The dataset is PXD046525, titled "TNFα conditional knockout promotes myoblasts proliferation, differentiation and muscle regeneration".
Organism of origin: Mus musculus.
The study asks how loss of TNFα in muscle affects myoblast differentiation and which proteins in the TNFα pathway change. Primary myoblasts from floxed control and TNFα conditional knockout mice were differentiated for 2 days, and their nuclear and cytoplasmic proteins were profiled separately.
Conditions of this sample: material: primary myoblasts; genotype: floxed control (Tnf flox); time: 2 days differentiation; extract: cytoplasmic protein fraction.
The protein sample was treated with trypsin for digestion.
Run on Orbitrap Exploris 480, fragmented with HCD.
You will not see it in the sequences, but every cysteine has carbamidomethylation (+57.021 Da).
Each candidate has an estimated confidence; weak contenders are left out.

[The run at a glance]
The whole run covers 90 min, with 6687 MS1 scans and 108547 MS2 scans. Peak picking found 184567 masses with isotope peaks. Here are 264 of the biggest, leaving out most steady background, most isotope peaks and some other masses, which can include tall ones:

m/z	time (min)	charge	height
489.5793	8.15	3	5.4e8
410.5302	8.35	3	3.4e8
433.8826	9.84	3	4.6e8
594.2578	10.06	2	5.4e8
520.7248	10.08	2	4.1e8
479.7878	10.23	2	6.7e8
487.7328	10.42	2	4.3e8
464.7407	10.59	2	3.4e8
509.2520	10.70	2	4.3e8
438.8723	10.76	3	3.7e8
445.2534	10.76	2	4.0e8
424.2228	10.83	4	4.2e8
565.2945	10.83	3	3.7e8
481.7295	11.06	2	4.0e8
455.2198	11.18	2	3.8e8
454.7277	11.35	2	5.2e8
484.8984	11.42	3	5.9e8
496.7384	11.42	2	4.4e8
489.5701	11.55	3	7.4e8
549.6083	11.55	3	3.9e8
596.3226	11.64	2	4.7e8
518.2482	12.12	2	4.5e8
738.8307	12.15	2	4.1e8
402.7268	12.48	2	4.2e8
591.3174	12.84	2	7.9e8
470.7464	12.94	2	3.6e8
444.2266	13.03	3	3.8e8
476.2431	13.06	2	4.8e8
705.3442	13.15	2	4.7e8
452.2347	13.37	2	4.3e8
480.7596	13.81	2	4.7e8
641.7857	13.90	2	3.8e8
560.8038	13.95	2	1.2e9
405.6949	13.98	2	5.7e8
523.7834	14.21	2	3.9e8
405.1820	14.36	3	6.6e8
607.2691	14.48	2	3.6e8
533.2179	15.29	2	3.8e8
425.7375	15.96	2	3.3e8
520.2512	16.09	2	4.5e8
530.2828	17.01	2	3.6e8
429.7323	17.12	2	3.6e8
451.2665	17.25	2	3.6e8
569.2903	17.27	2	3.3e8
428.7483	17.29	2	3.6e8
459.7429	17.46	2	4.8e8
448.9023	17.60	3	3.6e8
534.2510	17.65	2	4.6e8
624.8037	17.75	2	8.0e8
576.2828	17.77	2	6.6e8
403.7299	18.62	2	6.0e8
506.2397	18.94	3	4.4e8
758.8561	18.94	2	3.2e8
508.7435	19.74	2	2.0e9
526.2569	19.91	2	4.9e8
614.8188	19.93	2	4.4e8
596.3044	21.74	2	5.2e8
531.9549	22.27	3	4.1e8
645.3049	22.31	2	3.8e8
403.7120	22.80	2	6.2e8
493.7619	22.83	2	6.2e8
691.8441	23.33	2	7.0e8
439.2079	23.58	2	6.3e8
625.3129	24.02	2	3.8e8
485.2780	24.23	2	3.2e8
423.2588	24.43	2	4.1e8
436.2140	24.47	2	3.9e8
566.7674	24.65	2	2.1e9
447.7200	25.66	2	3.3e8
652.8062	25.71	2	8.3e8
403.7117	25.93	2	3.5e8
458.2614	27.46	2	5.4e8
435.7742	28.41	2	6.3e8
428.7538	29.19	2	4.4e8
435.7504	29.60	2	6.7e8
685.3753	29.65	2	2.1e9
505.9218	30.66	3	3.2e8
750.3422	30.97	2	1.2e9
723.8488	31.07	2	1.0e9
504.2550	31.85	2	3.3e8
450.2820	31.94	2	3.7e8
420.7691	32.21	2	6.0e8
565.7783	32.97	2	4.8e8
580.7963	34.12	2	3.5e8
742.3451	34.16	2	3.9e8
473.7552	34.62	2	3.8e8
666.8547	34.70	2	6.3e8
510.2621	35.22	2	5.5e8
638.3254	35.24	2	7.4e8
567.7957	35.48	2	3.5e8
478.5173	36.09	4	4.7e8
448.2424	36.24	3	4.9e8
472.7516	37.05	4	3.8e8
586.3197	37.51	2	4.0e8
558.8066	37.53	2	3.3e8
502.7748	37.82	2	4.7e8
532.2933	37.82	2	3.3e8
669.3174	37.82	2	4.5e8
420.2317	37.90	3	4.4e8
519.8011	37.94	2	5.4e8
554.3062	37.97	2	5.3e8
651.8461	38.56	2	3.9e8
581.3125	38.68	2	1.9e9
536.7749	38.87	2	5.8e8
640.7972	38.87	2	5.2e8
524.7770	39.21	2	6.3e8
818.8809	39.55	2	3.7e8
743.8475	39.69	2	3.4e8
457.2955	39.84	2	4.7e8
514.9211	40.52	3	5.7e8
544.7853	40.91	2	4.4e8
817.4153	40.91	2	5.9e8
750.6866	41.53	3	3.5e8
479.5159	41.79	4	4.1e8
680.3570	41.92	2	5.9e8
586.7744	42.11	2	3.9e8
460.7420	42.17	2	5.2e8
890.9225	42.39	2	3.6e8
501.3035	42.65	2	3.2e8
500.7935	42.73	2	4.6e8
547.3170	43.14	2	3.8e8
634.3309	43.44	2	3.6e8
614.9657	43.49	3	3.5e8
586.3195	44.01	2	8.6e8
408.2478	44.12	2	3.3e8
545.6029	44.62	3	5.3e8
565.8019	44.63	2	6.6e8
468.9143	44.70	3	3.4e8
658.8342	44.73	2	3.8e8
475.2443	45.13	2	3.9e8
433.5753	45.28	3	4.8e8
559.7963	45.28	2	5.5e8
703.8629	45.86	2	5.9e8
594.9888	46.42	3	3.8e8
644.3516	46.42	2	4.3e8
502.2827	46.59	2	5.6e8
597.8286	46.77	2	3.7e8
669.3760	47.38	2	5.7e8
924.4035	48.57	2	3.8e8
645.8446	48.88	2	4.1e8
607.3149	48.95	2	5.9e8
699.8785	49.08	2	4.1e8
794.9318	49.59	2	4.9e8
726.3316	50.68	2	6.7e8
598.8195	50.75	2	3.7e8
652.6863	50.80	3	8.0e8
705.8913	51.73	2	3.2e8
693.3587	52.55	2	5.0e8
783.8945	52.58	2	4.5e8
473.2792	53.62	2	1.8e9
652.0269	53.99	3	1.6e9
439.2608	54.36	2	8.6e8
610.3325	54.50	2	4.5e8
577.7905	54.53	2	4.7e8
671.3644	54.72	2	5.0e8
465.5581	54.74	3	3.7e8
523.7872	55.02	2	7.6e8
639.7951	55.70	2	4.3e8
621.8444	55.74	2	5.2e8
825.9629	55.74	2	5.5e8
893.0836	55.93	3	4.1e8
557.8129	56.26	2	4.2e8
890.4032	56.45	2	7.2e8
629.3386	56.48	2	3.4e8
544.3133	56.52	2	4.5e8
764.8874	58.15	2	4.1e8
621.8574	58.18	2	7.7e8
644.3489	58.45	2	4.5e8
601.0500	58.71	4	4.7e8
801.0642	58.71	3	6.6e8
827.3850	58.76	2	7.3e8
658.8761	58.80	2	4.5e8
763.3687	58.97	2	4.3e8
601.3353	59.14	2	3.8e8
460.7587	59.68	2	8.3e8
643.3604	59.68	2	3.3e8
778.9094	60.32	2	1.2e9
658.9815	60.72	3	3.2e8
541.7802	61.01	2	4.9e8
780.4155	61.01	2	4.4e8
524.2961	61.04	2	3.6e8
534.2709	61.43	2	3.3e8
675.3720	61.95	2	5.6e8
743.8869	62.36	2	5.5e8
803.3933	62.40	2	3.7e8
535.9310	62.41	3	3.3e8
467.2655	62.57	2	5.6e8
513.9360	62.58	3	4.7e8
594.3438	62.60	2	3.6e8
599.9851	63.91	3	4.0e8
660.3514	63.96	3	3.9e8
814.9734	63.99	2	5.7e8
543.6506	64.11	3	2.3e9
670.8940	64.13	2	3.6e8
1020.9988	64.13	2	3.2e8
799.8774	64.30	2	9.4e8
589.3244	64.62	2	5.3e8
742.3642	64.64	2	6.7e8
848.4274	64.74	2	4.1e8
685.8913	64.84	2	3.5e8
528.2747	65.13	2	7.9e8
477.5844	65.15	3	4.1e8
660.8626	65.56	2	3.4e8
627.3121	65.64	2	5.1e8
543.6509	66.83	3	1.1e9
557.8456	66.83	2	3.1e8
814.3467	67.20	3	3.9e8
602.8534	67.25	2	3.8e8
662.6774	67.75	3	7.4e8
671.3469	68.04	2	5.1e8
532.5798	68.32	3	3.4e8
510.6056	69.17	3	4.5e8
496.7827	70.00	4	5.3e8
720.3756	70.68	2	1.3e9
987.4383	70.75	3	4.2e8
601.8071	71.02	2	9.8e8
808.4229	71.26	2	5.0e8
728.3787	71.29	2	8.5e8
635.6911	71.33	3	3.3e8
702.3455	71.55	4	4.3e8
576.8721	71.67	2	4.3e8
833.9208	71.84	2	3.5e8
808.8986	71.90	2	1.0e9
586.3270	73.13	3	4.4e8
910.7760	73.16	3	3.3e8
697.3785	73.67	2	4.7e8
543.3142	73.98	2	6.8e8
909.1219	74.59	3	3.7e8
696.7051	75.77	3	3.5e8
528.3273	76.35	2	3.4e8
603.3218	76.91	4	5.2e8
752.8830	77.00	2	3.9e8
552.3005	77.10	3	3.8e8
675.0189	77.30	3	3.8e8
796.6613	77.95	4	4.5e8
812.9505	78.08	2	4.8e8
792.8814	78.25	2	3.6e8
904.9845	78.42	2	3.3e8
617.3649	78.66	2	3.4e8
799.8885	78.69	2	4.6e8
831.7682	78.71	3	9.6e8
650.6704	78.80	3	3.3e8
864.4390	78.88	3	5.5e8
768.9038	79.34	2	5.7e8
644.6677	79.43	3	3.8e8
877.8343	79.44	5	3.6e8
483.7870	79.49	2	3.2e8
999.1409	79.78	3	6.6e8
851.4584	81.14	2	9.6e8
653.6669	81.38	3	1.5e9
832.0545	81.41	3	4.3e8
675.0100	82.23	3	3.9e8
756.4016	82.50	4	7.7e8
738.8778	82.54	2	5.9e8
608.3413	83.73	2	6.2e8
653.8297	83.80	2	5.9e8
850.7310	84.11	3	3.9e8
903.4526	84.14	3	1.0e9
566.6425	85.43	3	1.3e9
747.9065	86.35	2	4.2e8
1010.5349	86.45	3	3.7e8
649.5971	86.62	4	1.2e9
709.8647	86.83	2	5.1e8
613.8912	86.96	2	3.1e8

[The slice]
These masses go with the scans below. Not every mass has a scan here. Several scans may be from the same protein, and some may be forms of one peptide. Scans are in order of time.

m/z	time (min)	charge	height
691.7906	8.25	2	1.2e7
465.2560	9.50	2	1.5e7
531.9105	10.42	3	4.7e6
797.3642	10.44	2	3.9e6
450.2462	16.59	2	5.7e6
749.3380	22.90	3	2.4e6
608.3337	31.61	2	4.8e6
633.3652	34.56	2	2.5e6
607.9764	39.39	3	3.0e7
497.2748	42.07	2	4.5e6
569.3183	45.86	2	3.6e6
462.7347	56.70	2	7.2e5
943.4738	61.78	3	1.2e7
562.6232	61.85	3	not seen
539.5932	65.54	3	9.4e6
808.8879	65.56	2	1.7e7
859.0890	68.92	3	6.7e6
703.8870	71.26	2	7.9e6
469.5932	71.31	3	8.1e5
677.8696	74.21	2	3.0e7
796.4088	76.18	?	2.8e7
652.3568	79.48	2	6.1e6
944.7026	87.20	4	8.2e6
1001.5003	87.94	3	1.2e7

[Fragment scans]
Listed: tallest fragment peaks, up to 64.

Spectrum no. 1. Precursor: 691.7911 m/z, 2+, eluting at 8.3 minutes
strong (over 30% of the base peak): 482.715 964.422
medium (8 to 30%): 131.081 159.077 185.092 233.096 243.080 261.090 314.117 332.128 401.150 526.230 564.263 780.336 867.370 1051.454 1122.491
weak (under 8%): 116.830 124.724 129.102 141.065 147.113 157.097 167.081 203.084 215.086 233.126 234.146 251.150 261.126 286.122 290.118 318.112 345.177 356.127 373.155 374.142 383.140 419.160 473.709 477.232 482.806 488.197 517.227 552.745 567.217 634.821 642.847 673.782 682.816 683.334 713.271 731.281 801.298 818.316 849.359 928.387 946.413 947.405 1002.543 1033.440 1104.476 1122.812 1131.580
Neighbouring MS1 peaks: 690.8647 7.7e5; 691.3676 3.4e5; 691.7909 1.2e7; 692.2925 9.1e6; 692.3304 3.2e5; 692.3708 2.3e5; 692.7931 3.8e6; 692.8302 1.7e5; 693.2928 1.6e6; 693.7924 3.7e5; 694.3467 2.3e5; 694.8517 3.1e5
Fragment annotation: 129.102 = y1-H2O | 131.081 = int AS-CO | 141.065 = int AS-H2O | 147.113 = y1 | 157.097 = int SP-CO | 159.077 = int AS | 167.081 = int SP-H2O | 185.092 = int SP | 203.084 = int MA | 233.096 = a2 | 234.146 = y2 | 243.080 = b2-H2O | 261.090 = b2 | 290.118 = int MAS | 314.117 = b3-H2O | 332.128 = b3 | 345.177 = y3-H2O | 401.150 = b4-H2O | 419.160 = b4 | 473.709 = y9-H2O++ | 477.232 = y4 | 482.715 = y9++ | 488.197 = int PSSES | 517.227 = y10-H2O++ | 526.230 = y10++ | 552.745 = y11-H2O++ | 564.263 = y5 | 780.336 = y7 | 849.359 = y8-H2O | 867.370 = y8 | 946.413 = y9-H2O | 947.405 = y9-NH3 | 964.422 = y9 | 1033.440 = y10-H2O | 1051.454 = y10 | 1104.476 = y11-H2O | 1122.491 = y11
Likeliest peptide: EMASPSSESNESK (99%)
Protein: SEC23-interacting protein (Sec23ip, Q6NZC7)

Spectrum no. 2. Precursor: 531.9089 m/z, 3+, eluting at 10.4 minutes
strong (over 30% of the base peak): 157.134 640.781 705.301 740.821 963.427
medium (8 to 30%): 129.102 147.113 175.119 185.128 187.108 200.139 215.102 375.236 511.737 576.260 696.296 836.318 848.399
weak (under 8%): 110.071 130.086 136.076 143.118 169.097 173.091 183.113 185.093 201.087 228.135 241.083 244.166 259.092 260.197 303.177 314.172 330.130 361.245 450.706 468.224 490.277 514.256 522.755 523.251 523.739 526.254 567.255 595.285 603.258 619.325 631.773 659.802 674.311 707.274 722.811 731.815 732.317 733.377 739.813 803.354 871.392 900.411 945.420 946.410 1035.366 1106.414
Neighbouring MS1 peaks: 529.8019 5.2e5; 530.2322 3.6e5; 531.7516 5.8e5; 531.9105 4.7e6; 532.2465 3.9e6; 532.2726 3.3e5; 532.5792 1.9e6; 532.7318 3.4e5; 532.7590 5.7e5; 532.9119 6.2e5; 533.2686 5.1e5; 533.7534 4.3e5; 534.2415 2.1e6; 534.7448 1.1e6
Fragment annotation: 157.134 = a2 | 173.091 = int AE-CO | 175.119 = y1 | 185.128 = b2 | 201.087 = int AE | 241.083 = int EE-H2O | 259.092 = int EE | 314.172 = b3 | 375.236 = y3 | 468.224 = y7++ | 511.737 = y8++ | 567.255 = y9-H2O++ | 576.260 = y9++ | 631.773 = y10-H2O++ | 640.781 = y10++ | 696.296 = y11-H2O++ | 705.301 = y11++ | 731.815 = y12-H2O++ | 732.317 = y12-H2O++ iso1 | 740.821 = y12++
Likeliest peptide: LAEEESCREDVTR (90%)
Protein: Golgi apparatus protein 1 (Glg1, Q61543)
Likely co-fragmented peptide: VDDNEETIK, 2+, precursor 531.75. Ions: 147.113 = y1 | 215.102 = b2 | 260.197 = y2 | 330.130 = b3 | 361.245 = y3 | 619.325 = y5 | 733.377 = y6 | 848.399 = y7 | 963.427 = y8

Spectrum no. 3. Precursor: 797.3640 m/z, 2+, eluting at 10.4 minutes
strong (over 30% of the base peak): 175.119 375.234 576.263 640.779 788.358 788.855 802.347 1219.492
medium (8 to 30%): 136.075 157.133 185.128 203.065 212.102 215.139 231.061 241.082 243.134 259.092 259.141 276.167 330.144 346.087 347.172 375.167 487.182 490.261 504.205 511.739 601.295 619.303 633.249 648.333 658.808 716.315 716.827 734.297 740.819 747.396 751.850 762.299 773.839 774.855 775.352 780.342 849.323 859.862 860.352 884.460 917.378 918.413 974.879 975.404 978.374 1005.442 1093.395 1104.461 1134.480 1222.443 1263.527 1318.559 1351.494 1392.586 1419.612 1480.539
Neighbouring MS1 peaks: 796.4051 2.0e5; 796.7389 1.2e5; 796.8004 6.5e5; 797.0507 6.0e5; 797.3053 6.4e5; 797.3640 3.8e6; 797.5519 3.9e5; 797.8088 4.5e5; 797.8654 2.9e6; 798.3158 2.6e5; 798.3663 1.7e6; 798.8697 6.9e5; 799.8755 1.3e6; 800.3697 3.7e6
The same neutral mass as scan 2, in a different charge state and at about the same time. Shared peaks include that scan's b2, y1, y3, y8++, y9++, y10++ and y12++.
Fragment annotation: 157.133 = a2 | 175.119 = y1 | 185.128 = b2 | 241.082 = int EE-H2O | 259.092 = int EE | 259.141 = y2-NH3 | 276.167 = y2 | 375.234 = y3 | 490.261 = y4 | 511.739 = y8++ | 576.263 = y9++ | 601.295 = y5-H2O | 619.303 = y5 | 640.779 = y10++ | 740.819 = y12++ | 788.358 = p-H2O++ | 788.855 = p-NH3++ | 918.413 = y7-NH3 | 1005.442 = y8-NH3 | 1104.461 = b9 | 1134.480 = y9-NH3 | 1219.492 = b10 | 1263.527 = y10-NH3 | 1318.559 = b11 | 1392.586 = y11-NH3 | 1419.612 = b12
Likeliest peptide: LAEEESCREDVTR (99%)
Protein: Golgi apparatus protein 1 (Glg1, Q61543)

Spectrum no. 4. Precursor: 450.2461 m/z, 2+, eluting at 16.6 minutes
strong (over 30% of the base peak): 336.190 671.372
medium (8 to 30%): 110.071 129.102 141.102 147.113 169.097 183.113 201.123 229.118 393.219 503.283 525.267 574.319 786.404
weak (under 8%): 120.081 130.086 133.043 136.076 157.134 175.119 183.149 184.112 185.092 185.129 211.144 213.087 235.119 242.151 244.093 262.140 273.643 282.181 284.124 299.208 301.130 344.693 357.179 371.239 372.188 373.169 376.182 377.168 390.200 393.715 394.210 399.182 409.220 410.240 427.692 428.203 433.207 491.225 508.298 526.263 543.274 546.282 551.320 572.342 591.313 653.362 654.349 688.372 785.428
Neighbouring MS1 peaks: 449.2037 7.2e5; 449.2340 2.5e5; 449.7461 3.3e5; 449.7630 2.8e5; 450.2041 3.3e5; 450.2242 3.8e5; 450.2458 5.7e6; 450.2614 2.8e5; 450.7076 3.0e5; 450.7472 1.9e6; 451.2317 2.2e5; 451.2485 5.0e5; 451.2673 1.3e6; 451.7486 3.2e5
Fragment annotation: 129.102 = y1-H2O | 130.086 = y1-NH3 | 141.102 = int PA-CO | 147.113 = y1 | 157.134 = int AL-CO | 169.097 = int PA | 185.092 = int DP-CO | 185.129 = int AL | 201.123 = a2 | 213.087 = int DP | 229.118 = b2 | 242.151 = int LQ | 244.093 = int QD | 262.140 = y2 | 282.181 = int PAL | 284.124 = int DPA | 336.190 = y6++ | 357.179 = int LQD | 372.188 = y3-H2O | 373.169 = y3-NH3 | 390.200 = y3 | 410.240 = int PALQ | 503.283 = y4 | 525.267 = int PALQD | 574.319 = y5 | 653.362 = y6-H2O | 654.349 = y6-NH3 | 671.372 = y6 | 786.404 = y7
Likeliest peptide: LDPALQDK (99%)
Protein: Golgi apparatus protein 1 (Glg1, Q61543)

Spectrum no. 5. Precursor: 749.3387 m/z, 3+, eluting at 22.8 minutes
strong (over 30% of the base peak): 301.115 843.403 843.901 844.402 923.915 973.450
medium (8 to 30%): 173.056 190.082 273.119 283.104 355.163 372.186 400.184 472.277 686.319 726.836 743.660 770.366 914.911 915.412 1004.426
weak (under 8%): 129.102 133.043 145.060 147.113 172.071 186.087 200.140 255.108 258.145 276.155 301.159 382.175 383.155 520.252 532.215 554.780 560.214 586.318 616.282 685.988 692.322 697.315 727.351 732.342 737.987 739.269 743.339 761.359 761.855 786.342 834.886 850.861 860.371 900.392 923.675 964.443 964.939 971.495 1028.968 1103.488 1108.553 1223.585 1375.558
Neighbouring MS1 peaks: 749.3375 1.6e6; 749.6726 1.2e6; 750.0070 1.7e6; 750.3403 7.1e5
Fragment annotation: 129.102 = y1-H2O | 133.043 = imm(C(cam)) | 145.060 = a2 | 147.113 = y1 | 173.056 = b2 | 186.087 = int GQ | 258.145 = y2-H2O | 273.119 = a3 | 276.155 = y2 | 283.104 = b3-H2O | 301.115 = b3 | 372.186 = a4 | 382.175 = b4-H2O | 383.155 = b4-NH3 | 400.184 = b4 | 472.277 = y4 | 532.215 = a5 | 554.780 = y9++ | 560.214 = b5 | 586.318 = y5 | 743.339 = p-H2O+++ | 743.660 = p-NH3+++ | 761.359 = y13-H2O++ | 761.855 = y13-NH3++ | 770.366 = y13++ | 834.886 = y14-H2O++ | 843.403 = y7 | 843.901 = y14++ | 844.402 = y14++ iso1 | 914.911 = y15-H2O++ | 915.412 = y15-H2O++ iso1 | 923.915 = y15++ | 964.443 = y16-H2O++ | 964.939 = y16-NH3++ | 971.495 = y8 | 973.450 = y16++ | 1028.968 = y17-NH3++ | 1108.553 = y9 | 1223.585 = y10
Likeliest peptide: N[+0.9840]GQVCFSTQDHKPCNPVEK (99%)
Protein: Protein phosphatase 1B (Ppm1b, P36993)

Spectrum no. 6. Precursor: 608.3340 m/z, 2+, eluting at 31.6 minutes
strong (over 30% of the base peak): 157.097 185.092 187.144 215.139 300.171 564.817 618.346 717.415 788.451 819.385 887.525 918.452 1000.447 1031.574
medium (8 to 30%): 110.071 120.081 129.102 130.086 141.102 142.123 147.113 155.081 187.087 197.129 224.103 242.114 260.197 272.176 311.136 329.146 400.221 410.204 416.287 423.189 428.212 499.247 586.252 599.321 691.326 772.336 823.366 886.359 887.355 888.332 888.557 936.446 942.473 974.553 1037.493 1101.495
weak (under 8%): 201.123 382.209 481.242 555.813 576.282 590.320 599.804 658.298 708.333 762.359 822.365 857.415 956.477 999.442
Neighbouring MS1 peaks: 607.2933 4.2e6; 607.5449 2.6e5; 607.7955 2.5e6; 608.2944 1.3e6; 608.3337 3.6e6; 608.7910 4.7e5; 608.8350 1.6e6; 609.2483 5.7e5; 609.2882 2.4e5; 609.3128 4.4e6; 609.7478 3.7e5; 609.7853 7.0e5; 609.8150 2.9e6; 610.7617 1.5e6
Fragment annotation: 129.102 = y1-H2O | 130.086 = y1-NH3 | 147.113 = y1 | 155.081 = int PG | 157.097 = a2 | 185.092 = b2 | 224.103 = b3-H2O | 242.114 = b3 | 260.197 = y2 | 311.136 = b4-H2O | 329.146 = b4 | 400.221 = a5 | 410.204 = b5-H2O | 416.287 = y4 | 428.212 = b5 | 481.242 = b6-H2O | 499.247 = b6 | 555.813 = y12-H2O++ | 564.817 = y12++ | 618.346 = y6 | 717.415 = y7 | 788.451 = y8 | 887.525 = y9 | 956.477 = b11 | 974.553 = y10 | 1031.574 = y11
Likeliest peptide: SPGSVAVSN[+0.9840]GVIK (98%)
Protein: SEC23-interacting protein (Sec23ip, Q6NZC7)

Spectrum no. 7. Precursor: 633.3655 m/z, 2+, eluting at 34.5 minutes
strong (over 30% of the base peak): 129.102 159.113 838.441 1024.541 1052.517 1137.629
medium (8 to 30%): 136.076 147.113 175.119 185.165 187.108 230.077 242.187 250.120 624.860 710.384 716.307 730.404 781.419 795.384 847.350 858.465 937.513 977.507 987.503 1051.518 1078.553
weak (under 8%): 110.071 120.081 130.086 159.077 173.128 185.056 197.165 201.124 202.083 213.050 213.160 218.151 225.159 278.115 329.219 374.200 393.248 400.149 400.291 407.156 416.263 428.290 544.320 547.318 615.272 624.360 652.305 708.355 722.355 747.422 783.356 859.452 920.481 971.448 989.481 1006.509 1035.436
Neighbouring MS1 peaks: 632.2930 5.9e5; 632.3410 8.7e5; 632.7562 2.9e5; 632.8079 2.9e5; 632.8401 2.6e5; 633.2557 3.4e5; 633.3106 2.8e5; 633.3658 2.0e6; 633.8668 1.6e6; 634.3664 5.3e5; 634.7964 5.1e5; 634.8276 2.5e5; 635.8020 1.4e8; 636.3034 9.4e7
Fragment annotation: 136.076 = imm(Y) | 175.119 = y1 | 225.159 = b2-NH3 | 242.187 = b2 | 329.219 = b3 | 400.291 = a4 | 428.290 = b4 | 547.318 = y5 | 624.360 = p-H2O++ | 710.384 = y6 | 781.419 = y7 | 838.441 = y8 | 920.481 = y9-NH3 | 937.513 = y9 | 1024.541 = y10 | 1137.629 = y11
Likeliest peptide: KLSVGAYVSSVR (99%)
Protein: SEC23-interacting protein (Sec23ip, Q6NZC7)

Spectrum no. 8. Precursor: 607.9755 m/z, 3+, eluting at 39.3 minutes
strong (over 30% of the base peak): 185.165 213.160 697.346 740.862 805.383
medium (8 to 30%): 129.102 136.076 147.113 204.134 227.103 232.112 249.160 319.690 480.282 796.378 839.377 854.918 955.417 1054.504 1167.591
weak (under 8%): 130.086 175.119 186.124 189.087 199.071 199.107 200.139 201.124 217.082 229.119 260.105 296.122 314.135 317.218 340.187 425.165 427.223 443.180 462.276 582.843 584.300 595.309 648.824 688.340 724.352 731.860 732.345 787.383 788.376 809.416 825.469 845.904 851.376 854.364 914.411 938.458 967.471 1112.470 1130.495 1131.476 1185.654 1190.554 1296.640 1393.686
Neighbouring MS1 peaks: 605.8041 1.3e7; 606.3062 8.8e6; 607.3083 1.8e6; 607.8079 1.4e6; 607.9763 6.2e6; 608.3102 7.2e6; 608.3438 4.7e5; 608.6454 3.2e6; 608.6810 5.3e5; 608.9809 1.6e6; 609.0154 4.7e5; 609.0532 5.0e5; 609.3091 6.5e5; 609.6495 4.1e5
Fragment annotation: 129.102 = y1-H2O | 130.086 = y1-NH3 | 136.076 = imm(Y) | 147.113 = y1 | 185.165 = a2 | 186.124 = y2-H2O | 189.087 = int ES-CO | 199.071 = int ES-H2O | 199.107 = int PE-CO | 201.124 = int LS | 204.134 = y2 | 213.160 = b2 | 217.082 = int ES | 227.103 = int PE | 229.119 = int VE | 296.122 = int ESP-H2O | 314.135 = int ESP | 317.218 = y3 | 340.187 = int PEL | 443.180 = int ESPE | 480.282 = y4 | 584.300 = y10++ | 595.309 = y5 | 648.824 = y11++ | 688.340 = y12-H2O++ | 697.346 = y12++ | 724.352 = y6 | 731.860 = y13-H2O++ | 732.345 = y13-NH3++ | 740.862 = y13++ | 796.378 = y14-H2O++ | 805.383 = y14++ | 839.377 = y7 | 854.918 = y15++ | 967.471 = y8 | 1054.504 = y9 | 1167.591 = y10 | 1296.640 = y11 | 1393.686 = y12
Likeliest peptide: IVESPELSKDEDYLGK (99%)
Protein: a variant or close relative of SEC23-interacting protein (Sec23ip, Q6NZC7)

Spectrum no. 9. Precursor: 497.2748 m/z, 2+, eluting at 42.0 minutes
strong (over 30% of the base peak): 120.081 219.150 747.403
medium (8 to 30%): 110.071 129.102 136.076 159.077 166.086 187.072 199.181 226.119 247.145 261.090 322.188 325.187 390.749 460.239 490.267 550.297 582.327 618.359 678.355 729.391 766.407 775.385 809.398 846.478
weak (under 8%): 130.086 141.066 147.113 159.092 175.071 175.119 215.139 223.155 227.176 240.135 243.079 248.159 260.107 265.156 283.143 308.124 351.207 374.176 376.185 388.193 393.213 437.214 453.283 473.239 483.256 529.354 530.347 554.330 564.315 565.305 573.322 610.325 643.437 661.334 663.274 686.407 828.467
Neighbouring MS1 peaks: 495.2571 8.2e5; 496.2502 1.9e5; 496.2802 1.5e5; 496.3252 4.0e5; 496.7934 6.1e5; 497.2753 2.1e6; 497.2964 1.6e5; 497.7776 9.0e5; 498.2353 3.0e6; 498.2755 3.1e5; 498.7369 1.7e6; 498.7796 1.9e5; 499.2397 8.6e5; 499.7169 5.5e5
Fragment annotation: 120.081 = imm(F) | 166.086 = y1 | 219.150 = a2 | 226.119 = int PQ | 247.145 = b2 | 265.156 = y2 | 325.187 = int PQV | 376.185 = b3 | 393.213 = y3 | 453.283 = int KPQV | 473.239 = y4-NH3 | 483.256 = int EKPQ | 490.267 = y4 | 618.359 = y5 | 729.391 = b6 | 747.403 = y6 | 828.467 = b7 | 846.478 = y7
Likeliest peptide: FVEKPQVF (99%)
Protein: Mannose-1-phosphate guanylyltransferase catalytic subunit beta (Gmppb, Q8BTZ7)

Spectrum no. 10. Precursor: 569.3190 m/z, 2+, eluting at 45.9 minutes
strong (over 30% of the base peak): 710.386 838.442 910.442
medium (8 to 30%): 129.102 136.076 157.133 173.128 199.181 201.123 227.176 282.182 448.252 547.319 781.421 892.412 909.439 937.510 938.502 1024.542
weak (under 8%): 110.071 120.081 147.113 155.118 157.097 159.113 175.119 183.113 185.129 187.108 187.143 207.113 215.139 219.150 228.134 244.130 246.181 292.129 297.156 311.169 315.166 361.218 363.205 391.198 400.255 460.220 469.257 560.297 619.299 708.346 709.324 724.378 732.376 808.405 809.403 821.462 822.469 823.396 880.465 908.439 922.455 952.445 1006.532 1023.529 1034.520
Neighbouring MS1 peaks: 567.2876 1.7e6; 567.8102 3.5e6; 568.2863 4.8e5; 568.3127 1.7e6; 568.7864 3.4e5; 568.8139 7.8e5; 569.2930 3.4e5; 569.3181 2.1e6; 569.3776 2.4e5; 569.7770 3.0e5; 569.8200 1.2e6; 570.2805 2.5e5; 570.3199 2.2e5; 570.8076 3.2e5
Relative to scan 7, this peptide measures about 128.09 Da lighter. Recurring here: that scan's y1, y5, y6, y7, y8, y9 and y10. Shifted by that mass: scan 7's b3 to 201.123 (b2 here).
Fragment annotation: 129.102 = int VG-CO | 136.076 = imm(Y) | 157.097 = int VG | 159.113 = int SV-CO | 173.128 = a2 | 175.119 = y1 | 183.113 = b2-H2O | 187.108 = int SV | 201.123 = b2 | 228.134 = int VGA | 244.130 = int SVG | 282.182 = b3-H2O | 292.129 = int GAY | 315.166 = int SVGA | 361.218 = y3 | 391.198 = int VGAY | 448.252 = y4 | 469.257 = y9++ | 547.319 = y5 | 710.386 = y6 | 781.421 = y7 | 838.442 = y8 | 937.510 = y9 | 1006.532 = y10-H2O | 1024.542 = y10
Likeliest peptide: LSVGAYVSSVR (99%)
Protein: SEC23-interacting protein (Sec23ip, Q6NZC7)

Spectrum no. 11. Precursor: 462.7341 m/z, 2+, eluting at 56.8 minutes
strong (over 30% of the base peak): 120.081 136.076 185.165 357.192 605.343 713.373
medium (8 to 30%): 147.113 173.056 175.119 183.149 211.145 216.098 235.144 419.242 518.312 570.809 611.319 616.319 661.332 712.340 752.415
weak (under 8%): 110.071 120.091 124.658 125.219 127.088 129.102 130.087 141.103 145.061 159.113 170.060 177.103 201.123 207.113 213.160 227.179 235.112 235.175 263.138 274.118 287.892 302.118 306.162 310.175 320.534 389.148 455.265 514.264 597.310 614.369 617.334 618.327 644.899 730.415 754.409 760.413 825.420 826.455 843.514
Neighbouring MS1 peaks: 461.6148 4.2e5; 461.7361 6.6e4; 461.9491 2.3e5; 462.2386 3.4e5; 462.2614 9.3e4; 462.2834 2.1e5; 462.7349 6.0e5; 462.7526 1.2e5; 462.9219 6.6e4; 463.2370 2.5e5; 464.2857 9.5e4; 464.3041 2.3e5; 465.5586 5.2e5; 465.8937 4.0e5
Fragment annotation: 120.081 = imm(F) | 145.061 = a2 | 173.056 = b2 | 175.119 = y1 | 306.162 = y2 | 389.148 = b4-H2O | 419.242 = y3 | 518.312 = y4 | 605.343 = y5 | 752.415 = y6
Likeliest peptide: DGFSVLMR (99%)
Protein: Hsp70-binding protein 1 (Hspbp1, Q99P31)

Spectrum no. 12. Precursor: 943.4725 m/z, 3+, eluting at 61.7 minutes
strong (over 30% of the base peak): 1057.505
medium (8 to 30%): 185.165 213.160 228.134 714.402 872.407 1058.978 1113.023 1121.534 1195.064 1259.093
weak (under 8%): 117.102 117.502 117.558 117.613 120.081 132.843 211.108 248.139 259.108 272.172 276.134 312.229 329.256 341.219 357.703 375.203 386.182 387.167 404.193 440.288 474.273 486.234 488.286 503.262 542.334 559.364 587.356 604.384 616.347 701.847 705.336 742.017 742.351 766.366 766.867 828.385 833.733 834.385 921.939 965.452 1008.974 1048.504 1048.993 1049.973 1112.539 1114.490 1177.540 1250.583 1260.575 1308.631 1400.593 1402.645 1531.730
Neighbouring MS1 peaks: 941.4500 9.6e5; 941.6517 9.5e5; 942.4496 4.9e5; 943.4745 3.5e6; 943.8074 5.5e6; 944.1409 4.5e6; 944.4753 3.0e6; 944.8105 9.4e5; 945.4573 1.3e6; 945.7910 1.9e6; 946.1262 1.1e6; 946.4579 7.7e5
Fragment annotation: 120.081 = imm(F) | 185.165 = a2 | 213.160 = b2 | 228.134 = int VQ | 248.139 = int QF-CO | 272.172 = y2 | 276.134 = int QF | 312.229 = b3 | 341.219 = int IVQ | 357.703 = y6++ | 375.203 = int VQF | 404.193 = int QFQ | 440.288 = b4 | 488.286 = int IVQF | 503.262 = int VQFQ | 559.364 = a5 | 587.356 = b5 | 701.847 = y12++ | 714.402 = y6 | 766.366 = y13++ | 766.867 = y13++ iso1 | 872.407 = y15++ | 921.939 = y16++ | 965.452 = y17++ | 1008.974 = y18++ | 1048.504 = y19-H2O++ | 1048.993 = y19-NH3++ | 1057.505 = y19++ | 1113.023 = y20-NH3++ | 1121.534 = y20++ | 1195.064 = y21++ | 1250.583 = y22-NH3++ | 1259.093 = y22++ | 1308.631 = y23++ | 1531.730 = y13
Likeliest peptide: VIVQFQPSSVPDEWGTTQDGQTRPR (99%)
Protein: SEC23-interacting protein (Sec23ip, Q6NZC7)

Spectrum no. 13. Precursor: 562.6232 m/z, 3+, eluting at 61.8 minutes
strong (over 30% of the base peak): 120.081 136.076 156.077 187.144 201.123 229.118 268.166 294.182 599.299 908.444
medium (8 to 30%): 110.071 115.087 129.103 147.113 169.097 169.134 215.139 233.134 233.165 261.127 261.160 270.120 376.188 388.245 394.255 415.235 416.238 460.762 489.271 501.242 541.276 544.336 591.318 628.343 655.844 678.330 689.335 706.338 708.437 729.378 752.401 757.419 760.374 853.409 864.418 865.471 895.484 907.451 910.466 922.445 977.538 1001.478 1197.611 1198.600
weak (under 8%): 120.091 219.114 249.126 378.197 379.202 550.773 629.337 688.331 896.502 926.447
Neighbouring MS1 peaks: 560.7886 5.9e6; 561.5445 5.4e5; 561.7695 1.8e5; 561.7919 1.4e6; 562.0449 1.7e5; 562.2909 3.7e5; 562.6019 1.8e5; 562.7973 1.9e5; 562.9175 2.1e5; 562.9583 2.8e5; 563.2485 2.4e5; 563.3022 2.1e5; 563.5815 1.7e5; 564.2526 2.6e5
Fragment annotation: 110.071 = imm(H) | 120.081 = imm(F) | 156.077 = y1 | 201.123 = a2 | 229.118 = b2 | 233.165 = int FL-CO | 261.160 = int FL | 270.120 = y3 | 376.188 = b3 | 489.271 = b4 | 501.242 = y9++ | 541.276 = y6 | 550.773 = y10++ | 599.299 = y11++ | 655.844 = y12++ | 678.330 = y7 | 729.378 = y13++ | 864.418 = y8 | 1001.478 = y9 | 1197.611 = y11
Likeliest peptide: VEFLPVHWHSALGGH (99%)
Protein: SEC23-interacting protein (Sec23ip, Q6NZC7)

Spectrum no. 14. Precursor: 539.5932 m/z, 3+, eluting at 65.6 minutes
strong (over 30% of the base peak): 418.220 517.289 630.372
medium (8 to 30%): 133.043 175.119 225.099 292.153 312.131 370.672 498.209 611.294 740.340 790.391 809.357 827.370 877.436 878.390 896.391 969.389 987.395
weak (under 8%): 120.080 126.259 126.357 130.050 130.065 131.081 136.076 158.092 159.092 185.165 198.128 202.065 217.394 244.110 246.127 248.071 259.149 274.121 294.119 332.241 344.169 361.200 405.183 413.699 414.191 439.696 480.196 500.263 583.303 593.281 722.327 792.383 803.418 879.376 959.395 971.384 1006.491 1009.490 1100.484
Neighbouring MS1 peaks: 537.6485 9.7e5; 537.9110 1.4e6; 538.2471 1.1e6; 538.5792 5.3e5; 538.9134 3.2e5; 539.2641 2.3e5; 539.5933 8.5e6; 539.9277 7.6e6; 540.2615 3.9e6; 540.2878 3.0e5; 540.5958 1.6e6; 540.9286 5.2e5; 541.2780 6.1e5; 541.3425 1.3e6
Fragment annotation: 133.043 = imm(C(cam)) | 158.092 = y1-NH3 | 159.092 = imm(W) | 175.119 = y1 | 225.099 = b2 | 244.110 = int GW | 248.071 = int SC | 259.149 = y4++ | 274.121 = int SW | 294.119 = b3-H2O | 312.131 = b3 | 344.169 = y2-NH3 | 361.200 = y2 | 370.672 = b6++ | 405.183 = b7-H2O++ | 414.191 = b7++ | 418.220 = y3 | 480.196 = b4-H2O | 498.209 = b4 | 500.263 = y4-NH3 | 517.289 = y4 | 583.303 = a5 | 593.281 = b5-H2O | 611.294 = b5 | 630.372 = y5 | 722.327 = b6-H2O | 740.340 = b6 | 809.357 = b7-H2O | 827.370 = b7 | 877.436 = y7 | 969.389 = b8-H2O | 987.395 = b8 | 1006.491 = y8 | 1100.484 = b9
Likeliest peptide: SHSWLESCIVGWR (98%)
Protein: Mannose-1-phosphate guanylyltransferase catalytic subunit beta (Gmppb, Q8BTZ7)

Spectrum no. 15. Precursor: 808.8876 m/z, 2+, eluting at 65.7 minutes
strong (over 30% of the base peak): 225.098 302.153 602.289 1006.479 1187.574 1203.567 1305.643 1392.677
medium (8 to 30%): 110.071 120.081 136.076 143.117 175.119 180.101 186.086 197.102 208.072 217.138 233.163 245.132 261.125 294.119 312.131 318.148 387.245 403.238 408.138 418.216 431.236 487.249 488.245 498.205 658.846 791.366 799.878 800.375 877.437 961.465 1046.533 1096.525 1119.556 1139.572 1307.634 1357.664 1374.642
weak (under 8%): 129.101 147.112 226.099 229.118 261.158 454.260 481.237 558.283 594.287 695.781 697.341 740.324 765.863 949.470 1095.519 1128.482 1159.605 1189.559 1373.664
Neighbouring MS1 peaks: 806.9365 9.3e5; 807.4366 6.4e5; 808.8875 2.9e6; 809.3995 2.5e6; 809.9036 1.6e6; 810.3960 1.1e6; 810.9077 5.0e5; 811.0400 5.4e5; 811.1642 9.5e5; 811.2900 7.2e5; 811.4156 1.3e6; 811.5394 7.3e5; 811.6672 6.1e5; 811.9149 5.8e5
Same neutral mass as scan 14, in a different charge state and at about the same time. The peaks in common include scan 14's b2, b3, b4, y1, y3, y7 and y8.
Fragment annotation: 110.071 = imm(H) | 175.119 = y1 | 197.102 = a2 | 225.098 = b2 | 294.119 = b3-H2O | 312.131 = b3 | 418.216 = y3 | 498.205 = b4 | 799.878 = p-H2O++ | 800.375 = p-NH3++ | 877.437 = y7 | 1006.479 = y8 | 1119.556 = y9 | 1305.643 = y10 | 1392.677 = y11
Likeliest peptide: SHSWLESCIVGWR (99%)
Protein: Mannose-1-phosphate guanylyltransferase catalytic subunit beta (Gmppb, Q8BTZ7)

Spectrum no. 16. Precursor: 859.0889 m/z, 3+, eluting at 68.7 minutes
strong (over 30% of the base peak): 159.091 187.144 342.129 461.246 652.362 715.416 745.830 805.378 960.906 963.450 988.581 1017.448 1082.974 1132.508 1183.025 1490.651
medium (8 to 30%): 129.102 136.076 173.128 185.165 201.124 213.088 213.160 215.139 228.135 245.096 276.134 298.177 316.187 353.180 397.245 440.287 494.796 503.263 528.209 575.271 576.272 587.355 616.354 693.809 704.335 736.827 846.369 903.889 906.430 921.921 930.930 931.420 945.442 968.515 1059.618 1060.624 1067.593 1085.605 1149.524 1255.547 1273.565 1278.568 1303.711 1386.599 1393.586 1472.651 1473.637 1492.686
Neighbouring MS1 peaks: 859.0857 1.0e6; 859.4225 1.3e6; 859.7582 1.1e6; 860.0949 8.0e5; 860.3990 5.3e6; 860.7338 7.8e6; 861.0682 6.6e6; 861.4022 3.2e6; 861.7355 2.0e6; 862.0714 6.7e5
Compared with scan 12, the neutral mass is about 253.15 Da lighter. The peaks in common include that scan's b2, b4 and b5. Shifted by that mass, divided by the ion's charge: scan 12's y6 to 461.246 (y4 here), y12++ to 575.271 (y10++ here), y13 to 1278.568 (y11 here), y15++ to 745.830 (y13++ here), y19++ to 930.930 (y17++ here).
Fragment annotation: 159.091 = imm(W) | 185.165 = a2 | 213.088 = int PD | 213.160 = b2 | 228.135 = int VQ | 276.134 = int QF | 342.129 = int PDE | 440.287 = b4 | 461.246 = y4 | 503.263 = int VQFQ | 528.209 = int PDEW | 575.271 = y10++ | 576.272 = y5 | 587.355 = b5 | 704.335 = y6 | 715.416 = b6 | 736.827 = y13-H2O++ | 745.830 = y13++ | 805.378 = y7 | 906.430 = y8 | 921.921 = y17-H2O++ | 930.930 = y17++ | 945.442 = y9-H2O | 963.450 = y9 | 968.515 = b9-H2O | 1067.593 = b10-H2O | 1085.605 = b10 | 1132.508 = y20++ | 1149.524 = y10 | 1278.568 = y11 | 1393.586 = y12 | 1472.651 = y13-H2O | 1473.637 = y13-NH3 | 1490.651 = y13
Likeliest peptide: VIVQFQPSSVPDEWGTTQDGQTR (99%)
Protein: SEC23-interacting protein (Sec23ip, Q6NZC7)

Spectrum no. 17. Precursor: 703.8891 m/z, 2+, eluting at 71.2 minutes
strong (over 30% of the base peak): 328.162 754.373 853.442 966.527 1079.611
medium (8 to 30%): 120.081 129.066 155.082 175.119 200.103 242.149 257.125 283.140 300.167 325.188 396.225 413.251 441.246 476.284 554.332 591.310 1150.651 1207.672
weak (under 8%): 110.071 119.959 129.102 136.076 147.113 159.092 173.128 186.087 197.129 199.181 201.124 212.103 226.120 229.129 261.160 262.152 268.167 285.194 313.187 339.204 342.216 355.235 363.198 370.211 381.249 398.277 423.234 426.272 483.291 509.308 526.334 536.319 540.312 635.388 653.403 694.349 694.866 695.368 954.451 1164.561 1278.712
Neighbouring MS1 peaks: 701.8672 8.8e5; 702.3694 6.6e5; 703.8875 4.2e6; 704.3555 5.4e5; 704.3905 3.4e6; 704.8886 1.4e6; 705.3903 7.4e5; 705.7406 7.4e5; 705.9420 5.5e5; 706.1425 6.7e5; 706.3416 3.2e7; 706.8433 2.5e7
Fragment annotation: 129.066 = b2 | 136.076 = imm(Y) | 175.119 = y1 | 200.103 = b3 | 229.129 = a4 | 242.149 = int GAL | 257.125 = b4 | 262.152 = y2 | 300.167 = a5 | 313.187 = int AGAL | 328.162 = b5 | 355.235 = int GALL | 363.198 = y3 | 413.251 = a6 | 423.234 = b6-H2O | 441.246 = b6 | 476.284 = y4 | 526.334 = a7 | 536.319 = b7-H2O | 540.312 = y9++ | 554.332 = b7 | 591.310 = y5 | 635.388 = b8-H2O | 653.403 = b8 | 695.368 = p-NH3++ | 754.373 = y6 | 853.442 = y7 | 966.527 = y8 | 1079.611 = y9 | 1150.651 = y10 | 1207.672 = y11 | 1278.712 = y12
Likeliest peptide: GAAGALLVYDITSR (99%)
Protein: Ras-related protein Rab-4B (Rab4b, Q91ZR1) (or a close relative)

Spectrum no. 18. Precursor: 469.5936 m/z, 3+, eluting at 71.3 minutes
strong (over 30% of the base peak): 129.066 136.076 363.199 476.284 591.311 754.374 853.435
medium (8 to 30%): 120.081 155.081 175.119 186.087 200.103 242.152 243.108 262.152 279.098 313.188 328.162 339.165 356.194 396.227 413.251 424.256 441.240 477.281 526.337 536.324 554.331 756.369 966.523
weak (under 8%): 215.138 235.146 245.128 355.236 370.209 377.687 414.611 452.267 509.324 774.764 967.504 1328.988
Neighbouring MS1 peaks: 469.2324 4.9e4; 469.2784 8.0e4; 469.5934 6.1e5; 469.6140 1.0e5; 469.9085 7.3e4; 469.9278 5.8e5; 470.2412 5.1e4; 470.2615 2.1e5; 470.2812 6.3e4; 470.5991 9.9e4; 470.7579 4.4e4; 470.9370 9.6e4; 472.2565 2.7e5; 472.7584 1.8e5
Same neutral mass as scan 17, at another charge and at about the same time. Shared peaks include that scan's y1, y2, y3, y4, y5, y6, y7 and y8.
Fragment annotation: 129.066 = b2 | 136.076 = imm(Y) | 175.119 = y1 | 200.103 = b3 | 215.138 = int IT | 242.152 = int GAL | 245.128 = y2-NH3 | 262.152 = y2 | 279.098 = int YD | 313.188 = int AGAL | 328.162 = b5 | 355.236 = int GALL | 363.199 = y3 | 377.687 = y6++ | 413.251 = a6 | 441.240 = b6 | 476.284 = y4 | 526.337 = a7 | 536.324 = b7-H2O | 554.331 = b7 | 591.311 = y5 | 754.374 = y6 | 853.435 = y7 | 966.523 = y8
Likeliest peptide: GAAGALLVYDITSR (99%)
Protein: Ras-related protein Rab-4B (Rab4b, Q91ZR1) (or a close relative)

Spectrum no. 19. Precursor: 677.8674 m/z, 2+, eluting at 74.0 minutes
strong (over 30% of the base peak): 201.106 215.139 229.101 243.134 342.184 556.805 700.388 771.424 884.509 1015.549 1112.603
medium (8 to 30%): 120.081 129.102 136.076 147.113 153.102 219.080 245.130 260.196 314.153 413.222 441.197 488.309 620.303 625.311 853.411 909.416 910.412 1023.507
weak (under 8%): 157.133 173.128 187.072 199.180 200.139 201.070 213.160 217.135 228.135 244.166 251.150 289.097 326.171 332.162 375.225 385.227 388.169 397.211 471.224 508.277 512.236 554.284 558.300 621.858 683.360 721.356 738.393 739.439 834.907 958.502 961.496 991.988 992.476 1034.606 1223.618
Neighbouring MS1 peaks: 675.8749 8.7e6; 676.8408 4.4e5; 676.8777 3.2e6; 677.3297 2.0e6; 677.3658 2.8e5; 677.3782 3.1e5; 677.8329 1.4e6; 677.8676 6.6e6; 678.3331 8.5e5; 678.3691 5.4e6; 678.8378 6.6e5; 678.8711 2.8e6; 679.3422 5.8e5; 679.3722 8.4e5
Fragment annotation: 129.102 = y1-H2O | 147.113 = y1 | 201.106 = int PM-CO | 215.139 = a2 | 217.135 = int MI-CO | 229.101 = int PM | 243.134 = b2 | 245.130 = int MI | 260.196 = y2 | 326.171 = int PDL | 342.184 = y6-NH3++ | 375.225 = y3 | 397.211 = int IAPD | 413.222 = int PMIA | 441.197 = int PDLD | 471.224 = b4 | 488.309 = y4 | 508.277 = y9++ | 554.284 = int PDLDL | 556.805 = y10++ | 683.360 = y6-NH3 | 700.388 = y6 | 771.424 = y7 | 884.509 = y8 | 1015.549 = y9 | 1112.603 = y10
Likeliest peptide: LEPMIAPDLDLK (99%)
Protein: SEC23-interacting protein (Sec23ip, Q6NZC7)

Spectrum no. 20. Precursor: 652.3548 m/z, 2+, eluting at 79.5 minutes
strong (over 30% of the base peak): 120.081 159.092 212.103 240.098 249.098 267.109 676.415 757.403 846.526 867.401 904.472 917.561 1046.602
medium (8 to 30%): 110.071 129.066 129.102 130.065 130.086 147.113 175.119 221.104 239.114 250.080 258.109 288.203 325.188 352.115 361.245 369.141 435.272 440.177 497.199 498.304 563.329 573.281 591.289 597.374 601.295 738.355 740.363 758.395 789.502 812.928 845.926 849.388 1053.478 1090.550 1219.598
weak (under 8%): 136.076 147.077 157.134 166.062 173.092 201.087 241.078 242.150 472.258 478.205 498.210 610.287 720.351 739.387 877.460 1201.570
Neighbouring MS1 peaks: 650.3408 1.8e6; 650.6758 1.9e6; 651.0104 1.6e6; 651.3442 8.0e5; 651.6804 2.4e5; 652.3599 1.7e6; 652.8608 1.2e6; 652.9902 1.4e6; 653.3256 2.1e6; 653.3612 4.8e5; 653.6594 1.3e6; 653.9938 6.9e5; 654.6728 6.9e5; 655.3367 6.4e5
Fragment annotation: 120.081 = imm(F) | 175.119 = y1 | 240.098 = b2-H2O | 242.150 = int AGL | 258.109 = b2 | 288.203 = y2 | 369.141 = b3-H2O | 435.272 = y3 | 440.177 = b4-H2O | 497.199 = b5-H2O | 563.329 = y4 | 610.287 = b6-H2O | 676.415 = y5 | 789.502 = y6 | 846.526 = y7 | 917.561 = y8 | 1046.602 = y9
Likeliest peptide: EQEAGLLQFLR (99%)
Protein: Hsp70-binding protein 1 (Hspbp1, Q99P31)
Likely co-fragmented peptide: EHPNLFEWFCVHTLK, 3+, precursor 652.99. Ions: 147.113 = y1 | 267.109 = b2 | 361.245 = y3 | 478.205 = b4 | 498.304 = y4 | 591.289 = b5 | 597.374 = y5 | 738.355 = b6 | 757.403 = y6 | 867.401 = b7 | 904.472 = y7 | 1053.478 = b8 | 1090.550 = y8 | 1219.598 = y9

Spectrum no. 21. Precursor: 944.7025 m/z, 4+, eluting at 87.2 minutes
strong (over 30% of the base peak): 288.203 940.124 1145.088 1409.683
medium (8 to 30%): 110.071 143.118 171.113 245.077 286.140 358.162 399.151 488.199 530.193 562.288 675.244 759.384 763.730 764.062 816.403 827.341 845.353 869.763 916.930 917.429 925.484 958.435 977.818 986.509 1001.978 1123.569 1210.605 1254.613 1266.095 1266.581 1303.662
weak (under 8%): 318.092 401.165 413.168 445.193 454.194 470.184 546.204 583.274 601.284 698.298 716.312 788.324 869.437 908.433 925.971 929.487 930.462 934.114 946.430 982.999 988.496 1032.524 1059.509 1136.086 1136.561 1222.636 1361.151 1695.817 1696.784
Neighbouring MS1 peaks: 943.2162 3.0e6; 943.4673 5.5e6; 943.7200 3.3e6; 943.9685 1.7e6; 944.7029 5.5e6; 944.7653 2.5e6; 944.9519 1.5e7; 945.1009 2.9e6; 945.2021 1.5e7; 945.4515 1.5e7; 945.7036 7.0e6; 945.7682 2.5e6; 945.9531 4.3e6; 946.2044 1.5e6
Fragment annotation: 110.071 = imm(H) | 143.118 = a2 | 171.113 = b2 | 245.077 = int DE | 286.140 = b3 | 288.203 = y2 | 318.092 = int DDS | 358.162 = int LDE | 399.151 = int PDGE | 401.165 = b4 | 445.193 = int SLDE | 470.184 = b5-H2O | 488.199 = b5 | 530.193 = int PDGEM | 562.288 = y10++ | 583.274 = b6-H2O | 601.284 = b6 | 698.298 = b7-H2O | 716.312 = b7 | 759.384 = y6 | 763.730 = y20+++ | 764.062 = y20+++ iso1 | 816.403 = y7 | 827.341 = b8-H2O | 845.353 = b8 | 869.437 = y23+++ | 925.484 = y16++ | 929.487 = y8 | 940.124 = y25+++ | 958.435 = b9 | 977.818 = y26+++ | 982.999 = y17++ | 986.509 = y9 | 1032.524 = y18++ | 1123.569 = y10 | 1136.086 = y20-H2O++ | 1136.561 = y20-NH3++ | 1145.088 = y20++ | 1210.605 = y21++ | 1222.636 = y11 | 1361.151 = y24++ | 1409.683 = y25++
Likeliest peptide: GIDDSLDEIPDGEMPQVDHLVFMVHGIGPVCDLR (99%)
Protein: SEC23-interacting protein (Sec23ip, Q6NZC7)

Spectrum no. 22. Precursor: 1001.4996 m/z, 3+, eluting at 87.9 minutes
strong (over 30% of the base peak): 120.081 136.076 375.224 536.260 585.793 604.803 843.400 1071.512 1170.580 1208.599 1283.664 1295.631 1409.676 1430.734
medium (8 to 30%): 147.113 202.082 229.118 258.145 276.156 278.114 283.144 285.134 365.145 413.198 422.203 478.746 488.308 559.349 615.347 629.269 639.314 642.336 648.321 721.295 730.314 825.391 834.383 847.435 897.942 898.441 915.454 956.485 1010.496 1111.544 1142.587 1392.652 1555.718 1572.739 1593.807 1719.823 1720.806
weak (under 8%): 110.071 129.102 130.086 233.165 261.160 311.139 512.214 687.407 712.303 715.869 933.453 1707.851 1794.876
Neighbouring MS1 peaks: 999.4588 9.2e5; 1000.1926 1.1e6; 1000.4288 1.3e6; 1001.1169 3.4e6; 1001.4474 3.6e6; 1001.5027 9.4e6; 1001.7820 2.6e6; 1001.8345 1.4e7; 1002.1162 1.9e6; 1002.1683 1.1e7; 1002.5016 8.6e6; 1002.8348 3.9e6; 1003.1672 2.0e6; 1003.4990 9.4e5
Fragment annotation: 110.071 = imm(H) | 120.081 = imm(F) | 129.102 = y1-H2O | 130.086 = y1-NH3 | 136.076 = imm(Y) | 147.113 = y1 | 202.082 = int NS | 229.118 = int LD | 233.165 = int LF-CO | 258.145 = y2-H2O | 261.160 = int LF | 276.156 = y2 | 278.114 = int YN | 283.144 = int FY-CO | 285.134 = b2 | 311.139 = int FY | 365.145 = int YNS | 375.224 = y3 | 413.198 = b7-H2O++ | 422.203 = b7++ | 478.746 = b8++ | 488.308 = y4 | 512.214 = int FYNS | 536.260 = b9++ | 559.349 = y5 | 585.793 = b10++ | 604.803 = y10++ | 629.269 = b5 | 639.314 = y11-H2O++ | 642.336 = b11++ | 648.321 = y11++ | 687.407 = y6 | 712.303 = b6-H2O | 715.869 = b12++ | 721.295 = int PTYCQA | 730.314 = b6 | 825.391 = b7-H2O | 843.400 = b7 | 847.435 = y7 | 897.942 = b15++ | 898.441 = b15++ iso1 | 956.485 = b8 | 1010.496 = y8 | 1071.512 = b9 | 1111.544 = y9 | 1142.587 = a10 | 1170.580 = b10 | 1208.599 = y10 | 1283.664 = b11 | 1295.631 = y11 | 1392.652 = y12-NH3 | 1409.676 = y12 | 1430.734 = b12 | 1555.718 = y13-NH3 | 1572.739 = y13 | 1593.807 = b13 | 1707.851 = b14 | 1794.876 = b15
Likeliest peptide: HFTNETLLDVLFYNSPTYCQAIVEK (90%)
Protein: SEC23-interacting protein (Sec23ip, Q6NZC7)

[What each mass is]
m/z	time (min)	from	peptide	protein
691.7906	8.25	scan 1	EMASPSSESNESK	Sec23ip
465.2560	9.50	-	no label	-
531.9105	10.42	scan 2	LAEEESCREDVTR	Glg1
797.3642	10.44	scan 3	LAEEESCREDVTR	Glg1
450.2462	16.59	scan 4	LDPALQDK	Glg1
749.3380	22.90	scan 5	N[+0.9840]GQVCFSTQDHKPCNPVEK	Ppm1b
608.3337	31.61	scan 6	SPGSVAVSN[+0.9840]GVIK	Sec23ip
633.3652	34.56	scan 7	KLSVGAYVSSVR	Sec23ip
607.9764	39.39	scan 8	IVESPELSKDEDYLGK	a variant or close relative of Sec23ip
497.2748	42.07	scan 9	FVEKPQVF	Gmppb
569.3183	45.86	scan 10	LSVGAYVSSVR	Sec23ip
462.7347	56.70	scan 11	DGFSVLMR	Hspbp1
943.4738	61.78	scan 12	VIVQFQPSSVPDEWGTTQDGQTRPR	Sec23ip
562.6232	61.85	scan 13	VEFLPVHWHSALGGH	Sec23ip
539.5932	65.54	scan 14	SHSWLESCIVGWR	Gmppb
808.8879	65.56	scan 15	SHSWLESCIVGWR	Gmppb
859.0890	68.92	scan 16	VIVQFQPSSVPDEWGTTQDGQTR	Sec23ip
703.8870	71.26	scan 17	GAAGALLVYDITSR	Rab4b (or a close relative)
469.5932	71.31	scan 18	GAAGALLVYDITSR	Rab4b (or a close relative)
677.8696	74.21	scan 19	LEPMIAPDLDLK	Sec23ip
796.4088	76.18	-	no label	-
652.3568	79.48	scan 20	EQEAGLLQFLR	Hspbp1
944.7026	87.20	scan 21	GIDDSLDEIPDGEMPQVDHLVFMVHGIGPVCDLR	Sec23ip
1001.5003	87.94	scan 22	HFTNETLLDVLFYNSPTYCQAIVEK	Sec23ip

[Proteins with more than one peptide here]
- Scans 1, 6, 7, 8, 10, 12, 13, 16, 19, 21 and 22: 11 peptides of SEC23-interacting protein (Sec23ip, Q6NZC7) or of its close relatives.
- Scans 2, 3 and 4: 2 peptides of Golgi apparatus protein 1 (Glg1, Q61543). These scans cover residues 108-120 and 627-634 of its 1175 residues.
- Scans 9, 14 and 15: 2 peptides of Mannose-1-phosphate guanylyltransferase catalytic subunit beta (Gmppb, Q8BTZ7). These scans cover residues 159-166 and 299-311 of its 360 residues.
- Scans 11 and 20: 2 peptides of Hsp70-binding protein 1 (Hspbp1, Q99P31). These scans cover residues 216-226 and 228-235 of its 357 residues.